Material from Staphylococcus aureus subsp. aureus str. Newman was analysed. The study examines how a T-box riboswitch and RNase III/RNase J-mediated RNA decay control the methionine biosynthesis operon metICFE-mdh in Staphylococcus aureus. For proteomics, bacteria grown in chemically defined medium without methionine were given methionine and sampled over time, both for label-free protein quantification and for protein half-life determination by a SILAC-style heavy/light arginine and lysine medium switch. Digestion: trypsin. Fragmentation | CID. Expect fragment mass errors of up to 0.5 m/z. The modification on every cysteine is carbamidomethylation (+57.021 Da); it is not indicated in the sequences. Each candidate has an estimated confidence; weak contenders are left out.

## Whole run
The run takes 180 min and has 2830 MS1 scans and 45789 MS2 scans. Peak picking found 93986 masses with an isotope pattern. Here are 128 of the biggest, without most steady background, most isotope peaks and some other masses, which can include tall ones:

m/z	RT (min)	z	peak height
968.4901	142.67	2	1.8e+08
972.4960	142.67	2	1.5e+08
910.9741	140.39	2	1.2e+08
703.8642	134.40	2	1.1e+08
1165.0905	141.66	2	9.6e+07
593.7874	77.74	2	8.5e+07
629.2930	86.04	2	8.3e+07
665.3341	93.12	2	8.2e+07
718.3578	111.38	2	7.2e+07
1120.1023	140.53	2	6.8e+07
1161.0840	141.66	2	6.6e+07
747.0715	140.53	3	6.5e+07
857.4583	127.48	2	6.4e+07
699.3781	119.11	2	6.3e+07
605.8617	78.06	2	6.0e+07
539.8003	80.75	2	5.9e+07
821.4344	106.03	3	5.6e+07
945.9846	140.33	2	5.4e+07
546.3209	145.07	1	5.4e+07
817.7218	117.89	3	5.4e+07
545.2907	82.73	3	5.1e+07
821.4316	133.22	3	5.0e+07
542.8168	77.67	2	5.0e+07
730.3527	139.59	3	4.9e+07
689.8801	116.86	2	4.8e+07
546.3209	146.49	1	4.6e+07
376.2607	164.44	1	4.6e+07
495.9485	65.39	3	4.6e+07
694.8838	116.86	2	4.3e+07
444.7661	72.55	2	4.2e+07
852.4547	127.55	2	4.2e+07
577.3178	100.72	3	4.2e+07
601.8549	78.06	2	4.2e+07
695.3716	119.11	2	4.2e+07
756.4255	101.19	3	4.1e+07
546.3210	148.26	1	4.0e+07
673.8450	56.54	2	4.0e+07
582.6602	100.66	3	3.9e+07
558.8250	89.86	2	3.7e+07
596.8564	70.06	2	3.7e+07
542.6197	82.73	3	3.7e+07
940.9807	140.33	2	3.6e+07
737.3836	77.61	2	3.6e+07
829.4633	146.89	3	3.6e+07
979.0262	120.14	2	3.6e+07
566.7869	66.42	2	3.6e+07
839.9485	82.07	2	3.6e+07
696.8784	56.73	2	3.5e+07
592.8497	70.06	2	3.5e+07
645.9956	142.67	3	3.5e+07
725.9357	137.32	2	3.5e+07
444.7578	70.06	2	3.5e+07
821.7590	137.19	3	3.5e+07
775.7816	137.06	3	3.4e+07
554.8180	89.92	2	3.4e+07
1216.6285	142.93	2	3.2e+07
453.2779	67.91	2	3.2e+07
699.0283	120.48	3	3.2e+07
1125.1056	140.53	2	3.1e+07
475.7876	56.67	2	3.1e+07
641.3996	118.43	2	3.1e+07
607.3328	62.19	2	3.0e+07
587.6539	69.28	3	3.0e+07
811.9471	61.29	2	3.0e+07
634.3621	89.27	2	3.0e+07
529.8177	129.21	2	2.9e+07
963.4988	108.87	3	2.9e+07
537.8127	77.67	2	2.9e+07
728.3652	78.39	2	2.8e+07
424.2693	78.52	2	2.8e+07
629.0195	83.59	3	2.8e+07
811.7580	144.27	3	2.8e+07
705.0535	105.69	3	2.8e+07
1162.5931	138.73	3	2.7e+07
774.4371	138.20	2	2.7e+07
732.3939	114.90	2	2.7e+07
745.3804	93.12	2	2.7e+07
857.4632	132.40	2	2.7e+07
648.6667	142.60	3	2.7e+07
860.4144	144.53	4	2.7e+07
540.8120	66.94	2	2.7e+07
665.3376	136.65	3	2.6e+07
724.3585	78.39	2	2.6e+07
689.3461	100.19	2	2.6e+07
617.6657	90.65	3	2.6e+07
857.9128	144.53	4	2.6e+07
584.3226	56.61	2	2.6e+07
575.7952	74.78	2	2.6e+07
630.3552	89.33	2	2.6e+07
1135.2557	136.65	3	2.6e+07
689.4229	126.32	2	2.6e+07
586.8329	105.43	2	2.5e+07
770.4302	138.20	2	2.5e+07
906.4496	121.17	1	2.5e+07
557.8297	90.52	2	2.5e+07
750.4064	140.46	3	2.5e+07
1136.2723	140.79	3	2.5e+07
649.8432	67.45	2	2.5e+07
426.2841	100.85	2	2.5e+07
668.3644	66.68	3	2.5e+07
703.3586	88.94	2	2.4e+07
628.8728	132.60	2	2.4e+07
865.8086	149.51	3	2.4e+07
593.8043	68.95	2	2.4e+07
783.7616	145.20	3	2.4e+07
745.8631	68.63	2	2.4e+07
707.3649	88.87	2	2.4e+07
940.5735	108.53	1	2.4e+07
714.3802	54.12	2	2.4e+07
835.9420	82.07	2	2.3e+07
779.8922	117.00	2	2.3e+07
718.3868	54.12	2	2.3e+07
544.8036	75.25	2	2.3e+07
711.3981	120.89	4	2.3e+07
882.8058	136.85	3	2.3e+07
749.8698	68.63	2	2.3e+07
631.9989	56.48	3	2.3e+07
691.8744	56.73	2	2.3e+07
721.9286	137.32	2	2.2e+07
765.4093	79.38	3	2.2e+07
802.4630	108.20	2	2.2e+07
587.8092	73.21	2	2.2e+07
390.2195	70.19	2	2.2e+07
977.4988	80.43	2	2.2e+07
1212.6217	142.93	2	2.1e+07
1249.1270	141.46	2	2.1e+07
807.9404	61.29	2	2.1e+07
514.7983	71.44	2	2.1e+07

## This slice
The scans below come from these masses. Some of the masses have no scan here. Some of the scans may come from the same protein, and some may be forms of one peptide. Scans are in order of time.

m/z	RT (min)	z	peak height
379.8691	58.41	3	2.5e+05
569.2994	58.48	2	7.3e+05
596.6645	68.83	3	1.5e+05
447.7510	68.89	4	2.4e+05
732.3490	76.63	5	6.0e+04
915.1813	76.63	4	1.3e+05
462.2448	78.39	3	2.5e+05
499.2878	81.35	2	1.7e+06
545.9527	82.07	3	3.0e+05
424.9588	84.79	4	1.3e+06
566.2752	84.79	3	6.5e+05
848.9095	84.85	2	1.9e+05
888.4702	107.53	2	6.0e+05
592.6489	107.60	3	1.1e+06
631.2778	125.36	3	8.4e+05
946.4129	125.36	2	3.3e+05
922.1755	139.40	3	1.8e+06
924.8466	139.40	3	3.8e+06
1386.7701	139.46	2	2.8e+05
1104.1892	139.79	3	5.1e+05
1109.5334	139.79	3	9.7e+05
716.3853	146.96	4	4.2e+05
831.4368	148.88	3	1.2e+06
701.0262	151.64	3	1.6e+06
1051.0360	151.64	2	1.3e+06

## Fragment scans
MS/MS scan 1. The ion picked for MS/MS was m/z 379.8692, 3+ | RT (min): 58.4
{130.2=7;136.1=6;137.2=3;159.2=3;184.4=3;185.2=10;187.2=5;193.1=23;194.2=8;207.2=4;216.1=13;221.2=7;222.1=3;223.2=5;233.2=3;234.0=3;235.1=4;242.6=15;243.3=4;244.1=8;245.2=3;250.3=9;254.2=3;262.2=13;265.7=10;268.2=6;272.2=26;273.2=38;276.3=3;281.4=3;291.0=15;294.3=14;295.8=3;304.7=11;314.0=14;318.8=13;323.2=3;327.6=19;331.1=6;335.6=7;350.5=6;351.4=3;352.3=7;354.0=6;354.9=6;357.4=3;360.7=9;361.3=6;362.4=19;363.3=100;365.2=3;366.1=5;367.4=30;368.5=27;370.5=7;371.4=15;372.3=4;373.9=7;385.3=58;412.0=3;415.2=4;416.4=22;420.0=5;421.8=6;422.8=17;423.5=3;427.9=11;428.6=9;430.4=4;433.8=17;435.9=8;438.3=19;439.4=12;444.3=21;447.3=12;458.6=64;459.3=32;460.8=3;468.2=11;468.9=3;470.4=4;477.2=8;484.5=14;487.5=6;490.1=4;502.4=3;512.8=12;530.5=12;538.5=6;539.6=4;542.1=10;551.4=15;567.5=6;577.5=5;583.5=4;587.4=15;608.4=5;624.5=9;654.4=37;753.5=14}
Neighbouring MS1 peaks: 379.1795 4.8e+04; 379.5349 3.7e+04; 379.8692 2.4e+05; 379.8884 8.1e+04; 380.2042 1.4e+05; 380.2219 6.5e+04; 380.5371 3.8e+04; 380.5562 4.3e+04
Peptide call: DR[Label:13C(6)15N(4)]GEWVISR[Label:13C(6)15N(4)] (prob. 98%)
Interpreted peaks: imm(W) 159.2; y1 185.2; y4++ 242.6; y2 272.2; y3 385.3; b7++ 433.8; y4 484.5; b5 654.4; b6 753.5

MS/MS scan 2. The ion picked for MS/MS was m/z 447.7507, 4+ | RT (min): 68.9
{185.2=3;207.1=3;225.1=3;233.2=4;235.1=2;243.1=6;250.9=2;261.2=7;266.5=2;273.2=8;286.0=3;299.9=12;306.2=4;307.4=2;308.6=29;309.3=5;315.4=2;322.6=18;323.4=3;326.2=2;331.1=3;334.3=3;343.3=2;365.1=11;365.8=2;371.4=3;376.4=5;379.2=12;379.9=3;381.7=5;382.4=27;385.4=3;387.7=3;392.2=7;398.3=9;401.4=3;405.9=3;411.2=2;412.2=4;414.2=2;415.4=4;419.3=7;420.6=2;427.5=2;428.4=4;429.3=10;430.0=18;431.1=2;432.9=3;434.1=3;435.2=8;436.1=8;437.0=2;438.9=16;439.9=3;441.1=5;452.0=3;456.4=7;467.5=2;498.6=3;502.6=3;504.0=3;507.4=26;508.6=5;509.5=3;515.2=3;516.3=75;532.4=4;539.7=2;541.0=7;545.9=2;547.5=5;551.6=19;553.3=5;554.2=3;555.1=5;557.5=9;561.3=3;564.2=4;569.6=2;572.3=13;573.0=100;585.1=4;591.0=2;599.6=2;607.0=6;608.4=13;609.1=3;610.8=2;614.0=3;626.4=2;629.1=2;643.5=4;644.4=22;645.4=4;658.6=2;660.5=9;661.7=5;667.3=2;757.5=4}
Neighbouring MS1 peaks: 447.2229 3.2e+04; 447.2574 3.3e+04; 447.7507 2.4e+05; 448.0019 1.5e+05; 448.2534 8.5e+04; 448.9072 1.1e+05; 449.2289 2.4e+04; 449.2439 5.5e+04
Peptide call: CK[Label:13C(6)15N(2)]EFALEQIELQK[Label:13C(6)15N(2)]K[Label:13C(6)15N(2)] (prob. 99%)
Interpreted peaks: b5++ 322.6; b6++ 379.2; y9+++ 382.4; a3 398.3; y3 419.3; y8++ 516.3; y4 532.4; y9++ 573.0; y10++ 608.4; b5 or y5-NH3 644.4

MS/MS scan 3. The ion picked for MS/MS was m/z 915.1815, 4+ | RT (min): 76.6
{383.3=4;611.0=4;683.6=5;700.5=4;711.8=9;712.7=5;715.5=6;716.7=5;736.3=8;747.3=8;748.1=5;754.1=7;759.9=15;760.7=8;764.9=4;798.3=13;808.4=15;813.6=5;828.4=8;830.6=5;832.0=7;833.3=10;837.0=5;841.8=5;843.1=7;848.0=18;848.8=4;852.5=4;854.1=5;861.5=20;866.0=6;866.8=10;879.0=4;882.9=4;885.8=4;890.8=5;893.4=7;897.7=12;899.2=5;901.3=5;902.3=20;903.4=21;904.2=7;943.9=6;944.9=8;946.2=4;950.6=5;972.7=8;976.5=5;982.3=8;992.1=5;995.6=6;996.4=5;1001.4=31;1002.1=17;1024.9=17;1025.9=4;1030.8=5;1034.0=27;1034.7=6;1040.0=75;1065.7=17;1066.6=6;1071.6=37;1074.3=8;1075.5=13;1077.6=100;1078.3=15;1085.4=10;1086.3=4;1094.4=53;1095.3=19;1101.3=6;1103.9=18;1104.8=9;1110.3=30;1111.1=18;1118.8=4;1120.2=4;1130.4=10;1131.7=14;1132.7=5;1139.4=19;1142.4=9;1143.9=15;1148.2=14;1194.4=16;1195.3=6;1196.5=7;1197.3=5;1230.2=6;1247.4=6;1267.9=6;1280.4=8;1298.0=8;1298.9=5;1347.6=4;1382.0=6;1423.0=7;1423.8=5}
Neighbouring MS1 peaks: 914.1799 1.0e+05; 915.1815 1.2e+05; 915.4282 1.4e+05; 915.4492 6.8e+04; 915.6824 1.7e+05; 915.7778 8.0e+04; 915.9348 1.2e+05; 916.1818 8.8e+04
Peptide call: ESLVINGDHVTTDAGTGCVHTAPGHGEDDYIVGQK[Label:13C(6)15N(2)] (prob. 99%)
Interpreted peaks: y13++ 711.8; y6 715.5; y21+++ 736.3; y22+++ 759.9; y23+++ or y15++ 798.3; b8 828.4; y7 830.6; y29+++ 1001.4; y19++ 1024.9; y20++ 1075.5; y31+++ 1077.6; y21-H2O++ 1094.4; y21++ 1103.9; y32+++ 1110.3; y10 1131.7; y10 iso1 1132.7; y22++ 1139.4; y33+++ 1148.2; y25++ 1298.0

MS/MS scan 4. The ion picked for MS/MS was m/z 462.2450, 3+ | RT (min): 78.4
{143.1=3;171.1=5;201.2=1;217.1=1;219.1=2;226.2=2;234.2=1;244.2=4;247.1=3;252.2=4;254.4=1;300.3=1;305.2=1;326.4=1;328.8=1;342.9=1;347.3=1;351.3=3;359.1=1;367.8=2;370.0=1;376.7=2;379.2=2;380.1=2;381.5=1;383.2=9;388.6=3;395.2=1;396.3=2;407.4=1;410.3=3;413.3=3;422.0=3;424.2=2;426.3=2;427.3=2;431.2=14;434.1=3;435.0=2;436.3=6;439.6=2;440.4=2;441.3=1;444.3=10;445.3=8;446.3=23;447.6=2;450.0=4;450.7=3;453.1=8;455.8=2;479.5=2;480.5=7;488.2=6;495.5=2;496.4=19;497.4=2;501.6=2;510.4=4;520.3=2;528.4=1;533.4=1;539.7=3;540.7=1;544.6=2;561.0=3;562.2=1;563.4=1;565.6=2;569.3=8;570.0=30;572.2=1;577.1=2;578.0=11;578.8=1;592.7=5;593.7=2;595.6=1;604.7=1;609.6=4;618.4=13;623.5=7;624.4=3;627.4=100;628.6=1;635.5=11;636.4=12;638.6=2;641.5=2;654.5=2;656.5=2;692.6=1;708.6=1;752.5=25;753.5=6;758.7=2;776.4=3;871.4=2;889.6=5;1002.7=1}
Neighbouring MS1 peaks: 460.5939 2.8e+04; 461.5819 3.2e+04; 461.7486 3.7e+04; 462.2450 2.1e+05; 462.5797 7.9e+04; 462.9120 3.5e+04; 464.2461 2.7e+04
Peptide call: MDYK[Label:13C(6)15N(2)]ETLLMPK[Label:13C(6)15N(2)] (prob. 99%)
Interpreted peaks: b2 247.1; y2 252.2; y3 383.2; b3 410.3; y4 496.4; y4 iso1 497.4; y9++ 570.0; y5 609.6; y10-H2O++ 618.4; y10++ 627.4; b6 776.4; b7 889.6

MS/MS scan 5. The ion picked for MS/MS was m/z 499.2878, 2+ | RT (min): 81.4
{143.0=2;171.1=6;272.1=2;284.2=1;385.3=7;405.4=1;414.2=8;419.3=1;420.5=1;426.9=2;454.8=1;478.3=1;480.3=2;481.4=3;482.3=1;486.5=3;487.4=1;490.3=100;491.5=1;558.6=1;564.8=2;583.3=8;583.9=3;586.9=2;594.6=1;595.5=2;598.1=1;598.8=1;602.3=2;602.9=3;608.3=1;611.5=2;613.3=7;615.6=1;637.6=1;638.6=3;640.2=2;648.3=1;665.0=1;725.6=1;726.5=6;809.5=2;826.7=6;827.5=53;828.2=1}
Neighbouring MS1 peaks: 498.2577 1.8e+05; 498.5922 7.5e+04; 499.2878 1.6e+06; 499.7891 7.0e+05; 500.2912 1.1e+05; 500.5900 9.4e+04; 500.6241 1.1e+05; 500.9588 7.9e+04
Peptide call: AVTDLLTEK[Label:13C(6)15N(2)] (prob. 98%)
Interpreted peaks: a2 143.0; b2 171.1; b3 272.1; y3 385.3; y7++ 414.2; y4-NH3 481.4; prec-H2O++ 490.3; b6 613.3; y6 726.5; y7-H2O 809.5; y7 827.5

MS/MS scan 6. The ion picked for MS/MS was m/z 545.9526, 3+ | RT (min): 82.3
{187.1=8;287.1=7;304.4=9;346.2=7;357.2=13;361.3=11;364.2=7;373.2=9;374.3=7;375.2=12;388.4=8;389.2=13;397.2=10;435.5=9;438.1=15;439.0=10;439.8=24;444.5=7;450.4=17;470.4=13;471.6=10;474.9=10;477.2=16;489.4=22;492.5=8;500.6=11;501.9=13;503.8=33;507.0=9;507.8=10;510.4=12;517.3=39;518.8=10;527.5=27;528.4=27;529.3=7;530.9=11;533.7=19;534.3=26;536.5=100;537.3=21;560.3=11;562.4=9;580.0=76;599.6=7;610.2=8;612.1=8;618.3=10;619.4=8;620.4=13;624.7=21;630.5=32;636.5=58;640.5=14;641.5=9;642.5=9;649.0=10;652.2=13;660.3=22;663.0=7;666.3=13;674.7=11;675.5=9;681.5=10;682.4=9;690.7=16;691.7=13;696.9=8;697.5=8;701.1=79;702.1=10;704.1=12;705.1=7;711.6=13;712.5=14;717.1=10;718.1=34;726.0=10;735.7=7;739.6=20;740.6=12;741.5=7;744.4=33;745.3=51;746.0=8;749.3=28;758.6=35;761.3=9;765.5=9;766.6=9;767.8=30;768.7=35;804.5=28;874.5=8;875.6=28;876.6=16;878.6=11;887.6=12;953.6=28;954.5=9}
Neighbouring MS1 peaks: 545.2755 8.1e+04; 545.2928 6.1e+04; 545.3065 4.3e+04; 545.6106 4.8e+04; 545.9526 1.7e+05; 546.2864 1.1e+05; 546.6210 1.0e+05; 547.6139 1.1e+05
Peptide call: CKEFALEQIELQK (prob. 99%)
Interpreted peaks: b6++ 375.2; y3 388.4; b7++ 439.8; y7++ 444.5; b8++ 503.8; y4 517.3; y9++ 536.5; y10++ 610.2; b5-H2O 618.3; y5 630.5; b5 636.5; y11++ 674.7; b11++ 681.5; b12++ 745.3; b6 749.3; y6 758.6; b7 878.6; y7 887.6

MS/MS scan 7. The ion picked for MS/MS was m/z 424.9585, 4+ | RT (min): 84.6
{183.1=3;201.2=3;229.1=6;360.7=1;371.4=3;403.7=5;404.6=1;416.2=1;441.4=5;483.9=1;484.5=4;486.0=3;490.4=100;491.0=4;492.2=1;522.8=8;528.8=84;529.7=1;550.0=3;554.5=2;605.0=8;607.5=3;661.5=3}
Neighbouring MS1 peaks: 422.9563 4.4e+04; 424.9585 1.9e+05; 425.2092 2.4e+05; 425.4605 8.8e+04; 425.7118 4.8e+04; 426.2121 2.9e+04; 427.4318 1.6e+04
Peptide call: LDFITHSYPHDWR[Label:13C(6)15N(4)] (prob. 99%)
Interpreted peaks: a2 201.2; b2 229.1; y2 371.4; y9+++ 403.7; y10+++ 441.4; y11+++ 490.4; y12+++ or b9-H2O++ 528.8; y8++ 554.5; y9++ 605.0; y10++ 661.5

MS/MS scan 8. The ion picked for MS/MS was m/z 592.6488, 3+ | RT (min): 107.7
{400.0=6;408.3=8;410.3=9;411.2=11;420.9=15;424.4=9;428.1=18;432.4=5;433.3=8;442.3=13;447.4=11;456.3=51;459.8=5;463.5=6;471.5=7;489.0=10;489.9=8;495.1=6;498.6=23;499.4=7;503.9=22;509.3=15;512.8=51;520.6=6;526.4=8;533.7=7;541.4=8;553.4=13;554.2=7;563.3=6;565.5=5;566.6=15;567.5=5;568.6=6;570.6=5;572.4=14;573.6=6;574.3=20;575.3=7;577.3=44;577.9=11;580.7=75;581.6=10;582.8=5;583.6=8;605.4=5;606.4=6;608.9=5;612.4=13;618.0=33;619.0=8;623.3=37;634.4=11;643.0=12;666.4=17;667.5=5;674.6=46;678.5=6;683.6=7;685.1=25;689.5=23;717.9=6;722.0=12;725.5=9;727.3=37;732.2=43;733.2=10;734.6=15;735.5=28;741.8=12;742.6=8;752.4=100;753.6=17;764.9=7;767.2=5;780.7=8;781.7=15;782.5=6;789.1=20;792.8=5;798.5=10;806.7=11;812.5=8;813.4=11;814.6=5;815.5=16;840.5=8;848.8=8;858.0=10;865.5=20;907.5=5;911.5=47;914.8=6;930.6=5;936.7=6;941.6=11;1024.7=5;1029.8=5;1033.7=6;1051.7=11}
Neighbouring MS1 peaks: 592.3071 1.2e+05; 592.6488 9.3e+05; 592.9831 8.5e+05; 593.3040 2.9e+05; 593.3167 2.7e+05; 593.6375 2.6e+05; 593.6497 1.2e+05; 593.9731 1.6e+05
Peptide call: VRQDILDAIENTNFK (prob. 99%)
Interpreted peaks: y3 408.3; b7++ 420.9; y7++ 433.3; b8++ 456.3; y4 509.3; b9++ 512.8; y9++ 526.4; b10++ 577.3; y5-H2O 605.4; b5 612.4; y5 623.3; b11++ 634.4; b12++ 685.1; b6 725.5; b13++ 741.8; y6 752.4; y6 iso1 753.6; b14++ 815.5; b7 840.5; y7 865.5; b8 911.5; b9 1024.7; y9 1051.7

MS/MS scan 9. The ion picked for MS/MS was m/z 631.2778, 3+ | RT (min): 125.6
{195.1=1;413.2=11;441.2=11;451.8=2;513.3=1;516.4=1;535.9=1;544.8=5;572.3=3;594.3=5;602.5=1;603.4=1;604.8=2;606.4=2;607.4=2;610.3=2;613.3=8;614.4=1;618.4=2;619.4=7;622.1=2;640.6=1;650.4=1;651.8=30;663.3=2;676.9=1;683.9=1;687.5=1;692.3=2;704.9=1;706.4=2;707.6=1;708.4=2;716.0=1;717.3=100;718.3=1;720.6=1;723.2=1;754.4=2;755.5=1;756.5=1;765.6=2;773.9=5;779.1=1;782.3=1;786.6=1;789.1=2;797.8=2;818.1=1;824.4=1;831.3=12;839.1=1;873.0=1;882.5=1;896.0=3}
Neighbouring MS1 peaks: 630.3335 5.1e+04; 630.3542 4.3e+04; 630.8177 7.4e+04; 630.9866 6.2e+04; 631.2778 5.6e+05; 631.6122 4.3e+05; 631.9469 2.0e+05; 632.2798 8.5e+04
Peptide call: ETDIMDVWFDSGSSHR[Label:13C(6)15N(4)] (prob. 99%)
Interpreted peaks: b4-H2O 441.2; y9++ 544.8; b5-H2O 572.3; y10++ 594.3; y11++ 651.8; y12++ 717.3; y13++ 773.9; y14++ 831.3

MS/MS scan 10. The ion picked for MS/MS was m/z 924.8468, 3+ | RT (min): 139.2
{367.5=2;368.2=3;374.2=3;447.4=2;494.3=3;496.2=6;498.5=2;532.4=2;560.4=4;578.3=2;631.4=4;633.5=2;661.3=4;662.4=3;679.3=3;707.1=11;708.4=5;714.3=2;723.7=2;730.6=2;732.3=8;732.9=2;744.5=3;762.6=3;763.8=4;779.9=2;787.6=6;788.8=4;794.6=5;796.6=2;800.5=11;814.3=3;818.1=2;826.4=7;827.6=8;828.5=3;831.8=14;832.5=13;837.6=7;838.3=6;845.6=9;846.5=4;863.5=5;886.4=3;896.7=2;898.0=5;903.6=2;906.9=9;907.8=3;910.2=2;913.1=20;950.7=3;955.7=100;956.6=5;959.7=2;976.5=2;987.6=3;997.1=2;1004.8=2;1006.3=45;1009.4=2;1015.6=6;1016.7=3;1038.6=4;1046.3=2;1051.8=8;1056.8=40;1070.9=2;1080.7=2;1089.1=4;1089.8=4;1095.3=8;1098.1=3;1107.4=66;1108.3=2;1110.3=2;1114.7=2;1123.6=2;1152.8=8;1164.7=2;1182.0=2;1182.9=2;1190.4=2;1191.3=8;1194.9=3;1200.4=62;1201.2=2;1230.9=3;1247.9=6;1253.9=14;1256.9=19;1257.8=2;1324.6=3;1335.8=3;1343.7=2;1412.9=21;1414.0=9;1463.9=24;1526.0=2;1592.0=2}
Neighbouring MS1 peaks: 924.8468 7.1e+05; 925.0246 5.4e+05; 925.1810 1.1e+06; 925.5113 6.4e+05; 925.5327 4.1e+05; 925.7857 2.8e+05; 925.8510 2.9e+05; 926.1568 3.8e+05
Peptide call: FIIWTTTPWTIPSNVAITVHPELK[Label:13C(6)15N(2)] (prob. 99%)
Interpreted peaks: b3 374.2; y4 494.3; b4 560.4; y5 631.4; b5 661.3; y13++ 707.1; b6 762.6; y21+++ 800.5; b7-H2O 845.6; b7-H2O iso1 846.5; b7 863.5; y16++ 906.9; y17++ 955.7; y18++ 1006.3; y9 1015.6; y9 iso1 1016.7; y19++ 1056.8; y20++ 1107.4; y10 1114.7; y21++ 1200.4; y22++ 1256.9; y13 1412.9; y13 iso1 1414.0; y14 1526.0

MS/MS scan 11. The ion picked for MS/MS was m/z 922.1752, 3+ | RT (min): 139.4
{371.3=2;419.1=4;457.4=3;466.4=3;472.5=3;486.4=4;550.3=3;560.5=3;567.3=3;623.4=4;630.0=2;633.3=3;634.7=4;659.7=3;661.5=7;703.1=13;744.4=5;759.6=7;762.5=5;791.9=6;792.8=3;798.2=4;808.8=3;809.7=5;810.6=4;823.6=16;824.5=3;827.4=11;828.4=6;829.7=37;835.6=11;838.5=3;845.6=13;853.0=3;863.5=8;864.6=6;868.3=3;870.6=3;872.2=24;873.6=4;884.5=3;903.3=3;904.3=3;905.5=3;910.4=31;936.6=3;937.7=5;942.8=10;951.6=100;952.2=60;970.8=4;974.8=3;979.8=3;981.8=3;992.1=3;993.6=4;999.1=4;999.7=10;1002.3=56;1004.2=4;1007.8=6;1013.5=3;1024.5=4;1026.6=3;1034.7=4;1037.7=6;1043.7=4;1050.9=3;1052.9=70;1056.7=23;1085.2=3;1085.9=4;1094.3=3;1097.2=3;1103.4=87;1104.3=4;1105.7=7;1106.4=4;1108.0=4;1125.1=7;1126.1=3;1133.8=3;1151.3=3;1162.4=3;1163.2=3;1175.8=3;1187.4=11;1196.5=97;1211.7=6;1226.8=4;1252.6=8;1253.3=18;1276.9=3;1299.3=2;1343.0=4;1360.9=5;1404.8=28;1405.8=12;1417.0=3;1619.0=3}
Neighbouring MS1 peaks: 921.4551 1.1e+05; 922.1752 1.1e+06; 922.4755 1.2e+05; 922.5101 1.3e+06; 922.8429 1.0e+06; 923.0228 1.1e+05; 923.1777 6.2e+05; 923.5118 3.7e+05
Relative to scan 10, this peptide measures about 8.01 Da lighter. The peaks in common include scan 10's b4, b5, b6 and b7. Shifted by that mass, divided by the ion's charge: that scan's y4 to 486.4, y5 to 623.4, y9 to 1007.8, y13 to 1404.8, y13++ to 703.1.
Peptide call: FIIWTTTPWTIPSNVAITVHPELK (prob. 99%)
Interpreted peaks: y3-H2O 371.3; y4 486.4; b4 560.5; y5 623.4; b5 661.5; y13++ 703.1; y14++ 759.6; b6 762.5; y7 823.6; y7 iso1 824.5; b14++ or y22-H2O+++ 829.7; y22+++ or a7 835.6; b7-H2O 845.6; b7 863.5; y8 936.6; y17-H2O++ 942.8; y17++ 951.6; y18++ 1002.3; y9 1007.8; y19++ 1052.9; y20++ 1103.4; y21-H2O++ 1187.4; y21++ 1196.5; y13 1404.8; y13 iso1 1405.8; y15 1619.0

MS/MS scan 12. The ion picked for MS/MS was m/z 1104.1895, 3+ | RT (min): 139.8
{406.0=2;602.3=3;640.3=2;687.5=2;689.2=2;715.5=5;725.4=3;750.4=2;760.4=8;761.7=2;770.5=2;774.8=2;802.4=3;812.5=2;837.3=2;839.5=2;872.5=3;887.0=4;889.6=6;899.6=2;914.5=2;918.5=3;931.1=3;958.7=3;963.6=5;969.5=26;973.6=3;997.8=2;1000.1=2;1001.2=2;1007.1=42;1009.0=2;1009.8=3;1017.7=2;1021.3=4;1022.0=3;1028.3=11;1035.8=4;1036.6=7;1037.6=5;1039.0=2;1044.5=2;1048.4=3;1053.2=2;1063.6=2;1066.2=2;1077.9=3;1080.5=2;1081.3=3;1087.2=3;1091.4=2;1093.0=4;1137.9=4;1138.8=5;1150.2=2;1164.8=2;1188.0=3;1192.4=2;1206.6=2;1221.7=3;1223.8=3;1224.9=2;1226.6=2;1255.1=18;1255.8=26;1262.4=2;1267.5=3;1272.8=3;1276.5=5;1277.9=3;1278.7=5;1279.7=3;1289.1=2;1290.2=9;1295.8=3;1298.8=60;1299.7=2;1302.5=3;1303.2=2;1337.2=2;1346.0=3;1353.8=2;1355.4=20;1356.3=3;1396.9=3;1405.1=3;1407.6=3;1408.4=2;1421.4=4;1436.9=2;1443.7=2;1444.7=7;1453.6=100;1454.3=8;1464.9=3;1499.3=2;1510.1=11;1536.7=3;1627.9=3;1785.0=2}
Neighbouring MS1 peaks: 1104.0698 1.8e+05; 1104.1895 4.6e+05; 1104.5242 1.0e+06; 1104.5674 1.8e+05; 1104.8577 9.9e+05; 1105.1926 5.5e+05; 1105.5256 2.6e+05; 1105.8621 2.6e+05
Peptide call: YELPVISPIDDKGVFTEEGGQFEGMFYDK (prob. 99%)
Interpreted peaks: b5 602.3; b6 715.5; y6 760.4; b7 802.4; y7-NH3 872.5; y7 889.6; b8 899.6; y26+++ 969.5; y27+++ 1007.1; y20++ 1150.2; y21++ 1206.6; y10 1221.7; y22++ 1255.1; y11 1278.7; y11 iso1 1279.7; y23++ 1298.8; b12-NH3 1353.8; y24++ 1355.4; y12 1407.6; y12 iso1 1408.4; b26++ 1443.7; y26++ 1453.6; y27++ 1510.1; y13 1536.7; y15 1785.0

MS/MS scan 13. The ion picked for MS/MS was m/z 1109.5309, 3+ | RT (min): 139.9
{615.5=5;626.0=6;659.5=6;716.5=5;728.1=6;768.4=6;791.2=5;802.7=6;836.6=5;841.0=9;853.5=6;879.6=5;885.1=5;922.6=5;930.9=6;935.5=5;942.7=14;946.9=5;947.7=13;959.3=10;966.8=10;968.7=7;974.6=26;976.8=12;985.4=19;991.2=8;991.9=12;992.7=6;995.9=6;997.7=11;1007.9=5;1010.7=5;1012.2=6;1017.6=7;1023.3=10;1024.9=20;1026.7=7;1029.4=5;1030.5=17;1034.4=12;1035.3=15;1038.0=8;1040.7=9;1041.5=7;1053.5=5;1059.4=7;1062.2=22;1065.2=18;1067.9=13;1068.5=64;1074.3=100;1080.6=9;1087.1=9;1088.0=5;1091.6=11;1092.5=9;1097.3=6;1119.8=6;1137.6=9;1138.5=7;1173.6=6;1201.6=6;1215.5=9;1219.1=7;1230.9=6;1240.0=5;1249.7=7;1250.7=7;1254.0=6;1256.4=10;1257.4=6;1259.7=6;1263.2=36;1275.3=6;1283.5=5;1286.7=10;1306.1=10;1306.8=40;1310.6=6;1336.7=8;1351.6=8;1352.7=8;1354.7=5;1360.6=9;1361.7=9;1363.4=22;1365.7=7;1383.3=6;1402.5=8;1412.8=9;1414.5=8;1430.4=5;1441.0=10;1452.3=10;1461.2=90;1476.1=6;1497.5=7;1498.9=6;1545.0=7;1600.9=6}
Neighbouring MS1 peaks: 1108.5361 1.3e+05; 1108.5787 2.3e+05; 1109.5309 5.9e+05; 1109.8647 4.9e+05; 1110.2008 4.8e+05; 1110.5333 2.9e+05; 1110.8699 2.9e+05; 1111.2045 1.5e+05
Relative to scan 12, this peptide measures about 16.02 Da heavier. Shifted by that mass, divided by the ion's charge: that scan's y22++ to 1263.2, y23++ to 1306.8, y24++ to 1363.4, y26++ to 1461.2.
Peptide call: YELPVISPIDDK[Label:13C(6)15N(2)]GVFTEEGGQFEGMFYDK[Label:13C(6)15N(2)] (prob. 70%); or none of these (prob. 30%)
Interpreted peaks: y6 768.4; b17-H2O++ 947.7; y26+++ or y17++ 974.6; b19-H2O++ 1040.7; y19-H2O++ 1091.6; b22++ 1215.5; y22++ 1263.2; y11 1286.7; y23++ 1306.8; y24++ 1363.4; y25++ 1412.8; y26++ 1461.2

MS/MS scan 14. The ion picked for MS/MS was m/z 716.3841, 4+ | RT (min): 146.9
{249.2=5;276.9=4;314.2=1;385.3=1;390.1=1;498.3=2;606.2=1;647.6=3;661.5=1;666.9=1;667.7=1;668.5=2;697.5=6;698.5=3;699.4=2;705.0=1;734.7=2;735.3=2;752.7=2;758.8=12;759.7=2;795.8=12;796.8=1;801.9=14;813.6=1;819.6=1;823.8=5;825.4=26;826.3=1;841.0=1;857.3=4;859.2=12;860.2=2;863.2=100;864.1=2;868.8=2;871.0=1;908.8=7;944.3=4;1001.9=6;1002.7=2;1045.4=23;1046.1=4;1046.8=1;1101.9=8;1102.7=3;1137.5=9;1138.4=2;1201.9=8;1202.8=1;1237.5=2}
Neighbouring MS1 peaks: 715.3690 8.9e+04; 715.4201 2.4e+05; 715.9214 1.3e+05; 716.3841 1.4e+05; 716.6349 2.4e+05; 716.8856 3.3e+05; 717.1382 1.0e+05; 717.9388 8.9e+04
Peptide call: YIIAEALSDAVAEALDWDKASIKLEK (prob. 99%)
Interpreted peaks: a2 249.2; y21+++ or y13++ 758.8; y22-H2O+++ or y22-NH3+++ 795.8; y22+++ 801.9; y23+++ or b23+++ 825.4; y15++ 859.2; y24+++ or b24+++ 863.2; y16++ 908.8; y17++ 944.3; y18++ 1001.9; y19++ 1045.4; y20++ 1101.9; y21++ 1137.5; y22++ 1201.9

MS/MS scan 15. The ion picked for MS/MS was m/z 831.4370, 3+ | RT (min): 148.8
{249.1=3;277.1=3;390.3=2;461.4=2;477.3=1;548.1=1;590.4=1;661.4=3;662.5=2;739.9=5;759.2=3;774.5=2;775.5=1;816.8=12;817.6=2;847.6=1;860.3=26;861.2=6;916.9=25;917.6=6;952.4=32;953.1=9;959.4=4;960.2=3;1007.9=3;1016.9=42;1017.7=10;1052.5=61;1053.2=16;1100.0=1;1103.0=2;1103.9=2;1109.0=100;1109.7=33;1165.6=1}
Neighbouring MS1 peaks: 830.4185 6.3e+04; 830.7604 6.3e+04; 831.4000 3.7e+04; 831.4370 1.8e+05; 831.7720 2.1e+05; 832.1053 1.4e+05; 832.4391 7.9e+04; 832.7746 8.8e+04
Against scan 14, the neutral mass is about 370.22 Da lighter. Moved by the same mass, divided by the ion's charge: scan 14's y17++ to 759.2 (y14++ here), y18++ to 816.8 (y15++ here), y19++ to 860.3 (y16++ here), y21++ to 952.4 (y18++ here), y22++ to 1016.9 (y19++ here).
Peptide call: YIIAEALSDAVAEALDWDKASIK (prob. 90%)
Interpreted peaks: a2 249.1; b2 277.1; b3 390.3; b4 461.4; b5 590.4; y14++ 759.2; b7 774.5; b7 iso1 775.5; y15++ 816.8; y16++ 860.3; y17++ or b17++ 916.9; y18++ 952.4; y19++ 1016.9; y20++ 1052.5; y21++ 1109.0

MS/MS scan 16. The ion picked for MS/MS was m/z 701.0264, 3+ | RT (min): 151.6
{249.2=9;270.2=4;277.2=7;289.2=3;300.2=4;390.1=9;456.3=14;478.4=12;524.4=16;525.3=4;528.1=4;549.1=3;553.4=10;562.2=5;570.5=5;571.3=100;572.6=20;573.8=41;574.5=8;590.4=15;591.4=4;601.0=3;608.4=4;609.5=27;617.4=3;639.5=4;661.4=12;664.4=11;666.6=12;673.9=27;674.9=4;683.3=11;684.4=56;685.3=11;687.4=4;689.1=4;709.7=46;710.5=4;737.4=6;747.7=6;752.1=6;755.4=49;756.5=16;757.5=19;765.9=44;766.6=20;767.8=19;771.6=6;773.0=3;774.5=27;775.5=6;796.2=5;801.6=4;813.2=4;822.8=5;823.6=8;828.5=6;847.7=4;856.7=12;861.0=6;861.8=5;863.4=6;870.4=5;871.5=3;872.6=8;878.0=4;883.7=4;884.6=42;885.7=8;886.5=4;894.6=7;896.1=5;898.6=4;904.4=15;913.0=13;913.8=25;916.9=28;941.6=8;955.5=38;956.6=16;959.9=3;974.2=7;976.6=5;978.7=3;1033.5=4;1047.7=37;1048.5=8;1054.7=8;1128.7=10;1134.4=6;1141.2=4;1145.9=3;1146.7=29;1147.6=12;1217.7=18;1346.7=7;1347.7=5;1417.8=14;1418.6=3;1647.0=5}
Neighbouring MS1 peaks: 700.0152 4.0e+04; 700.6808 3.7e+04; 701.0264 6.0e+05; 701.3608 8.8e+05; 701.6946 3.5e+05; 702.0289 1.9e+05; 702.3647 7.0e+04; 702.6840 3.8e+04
Compared with scan 15, the neutral mass is about 391.23 Da lighter. Shared peaks include that scan's b2, b5 and b7. Moved by the same mass, divided by the ion's charge: scan 15's y16++ to 664.4 (y12++ here), y20++ to 856.7 (y16++ here), y21++ to 913.0 (y17++ here).
Peptide call: YIIAEALSDAVAEALDWDK[Label:13C(6)15N(2)] (prob. 99%)
Interpreted peaks: a2 249.2; y2 270.2; b2 277.2; y3 456.3; y8++ 478.4; b10++ 524.4; y9++ 528.1; y4-H2O 553.4; y4 571.3; b11++ 573.8; b5 590.4; b5 iso1 591.4; b12++ 609.5; b6 661.4; y12++ 664.4; b13++ 673.9; y5 684.4; y5 iso1 685.3; b14++ 709.7; y6-H2O 737.4; y6 755.4; b15++ 765.9; b7 774.5; b7 iso1 775.5; b16++ 823.6; y16++ 856.7; y7 884.6; y7 iso1 885.7; y17++ 913.0; b17++ 916.9; y8 955.5; y8 iso1 956.6; b9 976.6; b10 1047.7; b10 iso1 1048.5; y9 1054.7; b11-H2O 1128.7; b11 1146.7; b11 iso1 1147.6; b12 1217.7; b13 1346.7; b13 iso1 1347.7; b14 1417.8

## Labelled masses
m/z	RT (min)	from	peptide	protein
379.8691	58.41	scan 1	DR[Label:13C(6)15N(4)]GEWVISR[Label:13C(6)15N(4)]	ileS
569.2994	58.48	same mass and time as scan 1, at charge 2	DR[Label:13C(6)15N(4)]GEWVISR[Label:13C(6)15N(4)]	ileS
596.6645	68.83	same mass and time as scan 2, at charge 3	CK[Label:13C(6)15N(2)]EFALEQIELQK[Label:13C(6)15N(2)]K[Label:13C(6)15N(2)]	ileS
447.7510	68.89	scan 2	CK[Label:13C(6)15N(2)]EFALEQIELQK[Label:13C(6)15N(2)]K[Label:13C(6)15N(2)]	ileS
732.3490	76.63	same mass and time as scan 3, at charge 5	ESLVINGDHVTTDAGTGCVHTAPGHGEDDYIVGQK[Label:13C(6)15N(2)]	ileS
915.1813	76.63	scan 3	ESLVINGDHVTTDAGTGCVHTAPGHGEDDYIVGQK[Label:13C(6)15N(2)]	ileS
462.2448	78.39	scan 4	MDYK[Label:13C(6)15N(2)]ETLLMPK[Label:13C(6)15N(2)]	ileS
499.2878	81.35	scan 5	AVTDLLTEK[Label:13C(6)15N(2)]	ileS
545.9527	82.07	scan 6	CKEFALEQIELQK	ileS
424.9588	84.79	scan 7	LDFITHSYPHDWR[Label:13C(6)15N(4)]	ileS
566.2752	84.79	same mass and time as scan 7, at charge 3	LDFITHSYPHDWR[Label:13C(6)15N(4)]	ileS
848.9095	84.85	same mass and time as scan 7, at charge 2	LDFITHSYPHDWR[Label:13C(6)15N(4)]	ileS
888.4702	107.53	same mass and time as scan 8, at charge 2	VRQDILDAIENTNFK	ileS
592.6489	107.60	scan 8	VRQDILDAIENTNFK	ileS
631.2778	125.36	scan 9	ETDIMDVWFDSGSSHR[Label:13C(6)15N(4)]	ileS
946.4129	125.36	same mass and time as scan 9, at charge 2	ETDIMDVWFDSGSSHR[Label:13C(6)15N(4)]	ileS
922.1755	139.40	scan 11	FIIWTTTPWTIPSNVAITVHPELK	ileS
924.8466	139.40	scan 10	FIIWTTTPWTIPSNVAITVHPELK[Label:13C(6)15N(2)]	ileS
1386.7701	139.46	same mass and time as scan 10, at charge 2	FIIWTTTPWTIPSNVAITVHPELK[Label:13C(6)15N(2)]	ileS
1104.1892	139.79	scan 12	YELPVISPIDDKGVFTEEGGQFEGMFYDK	ileS
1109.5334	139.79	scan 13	YELPVISPIDDK[Label:13C(6)15N(2)]GVFTEEGGQFEGMFYDK[Label:13C(6)15N(2)] (uncertain)	ileS, if the peptide is right
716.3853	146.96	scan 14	YIIAEALSDAVAEALDWDKASIKLEK	ileS
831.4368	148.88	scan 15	YIIAEALSDAVAEALDWDKASIK	ileS
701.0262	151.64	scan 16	YIIAEALSDAVAEALDWDK[Label:13C(6)15N(2)]	ileS
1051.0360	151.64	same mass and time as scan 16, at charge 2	YIIAEALSDAVAEALDWDK[Label:13C(6)15N(2)]	ileS

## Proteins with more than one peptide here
- Scans 1, 2, 3, 4, 5, 6, 7, 8, 9, 10, 11, 12, 14, 15 and 16: 14 peptides of Isoleucine--tRNA ligase (ileS, A6QG93). These scans cover residues 1-11, 124-137, 227-250, 261-286, 306-369, 373-381, 387-399, 419-433, 447-455 and 521-536 of its 917 residues. Scan 13 may belong here too.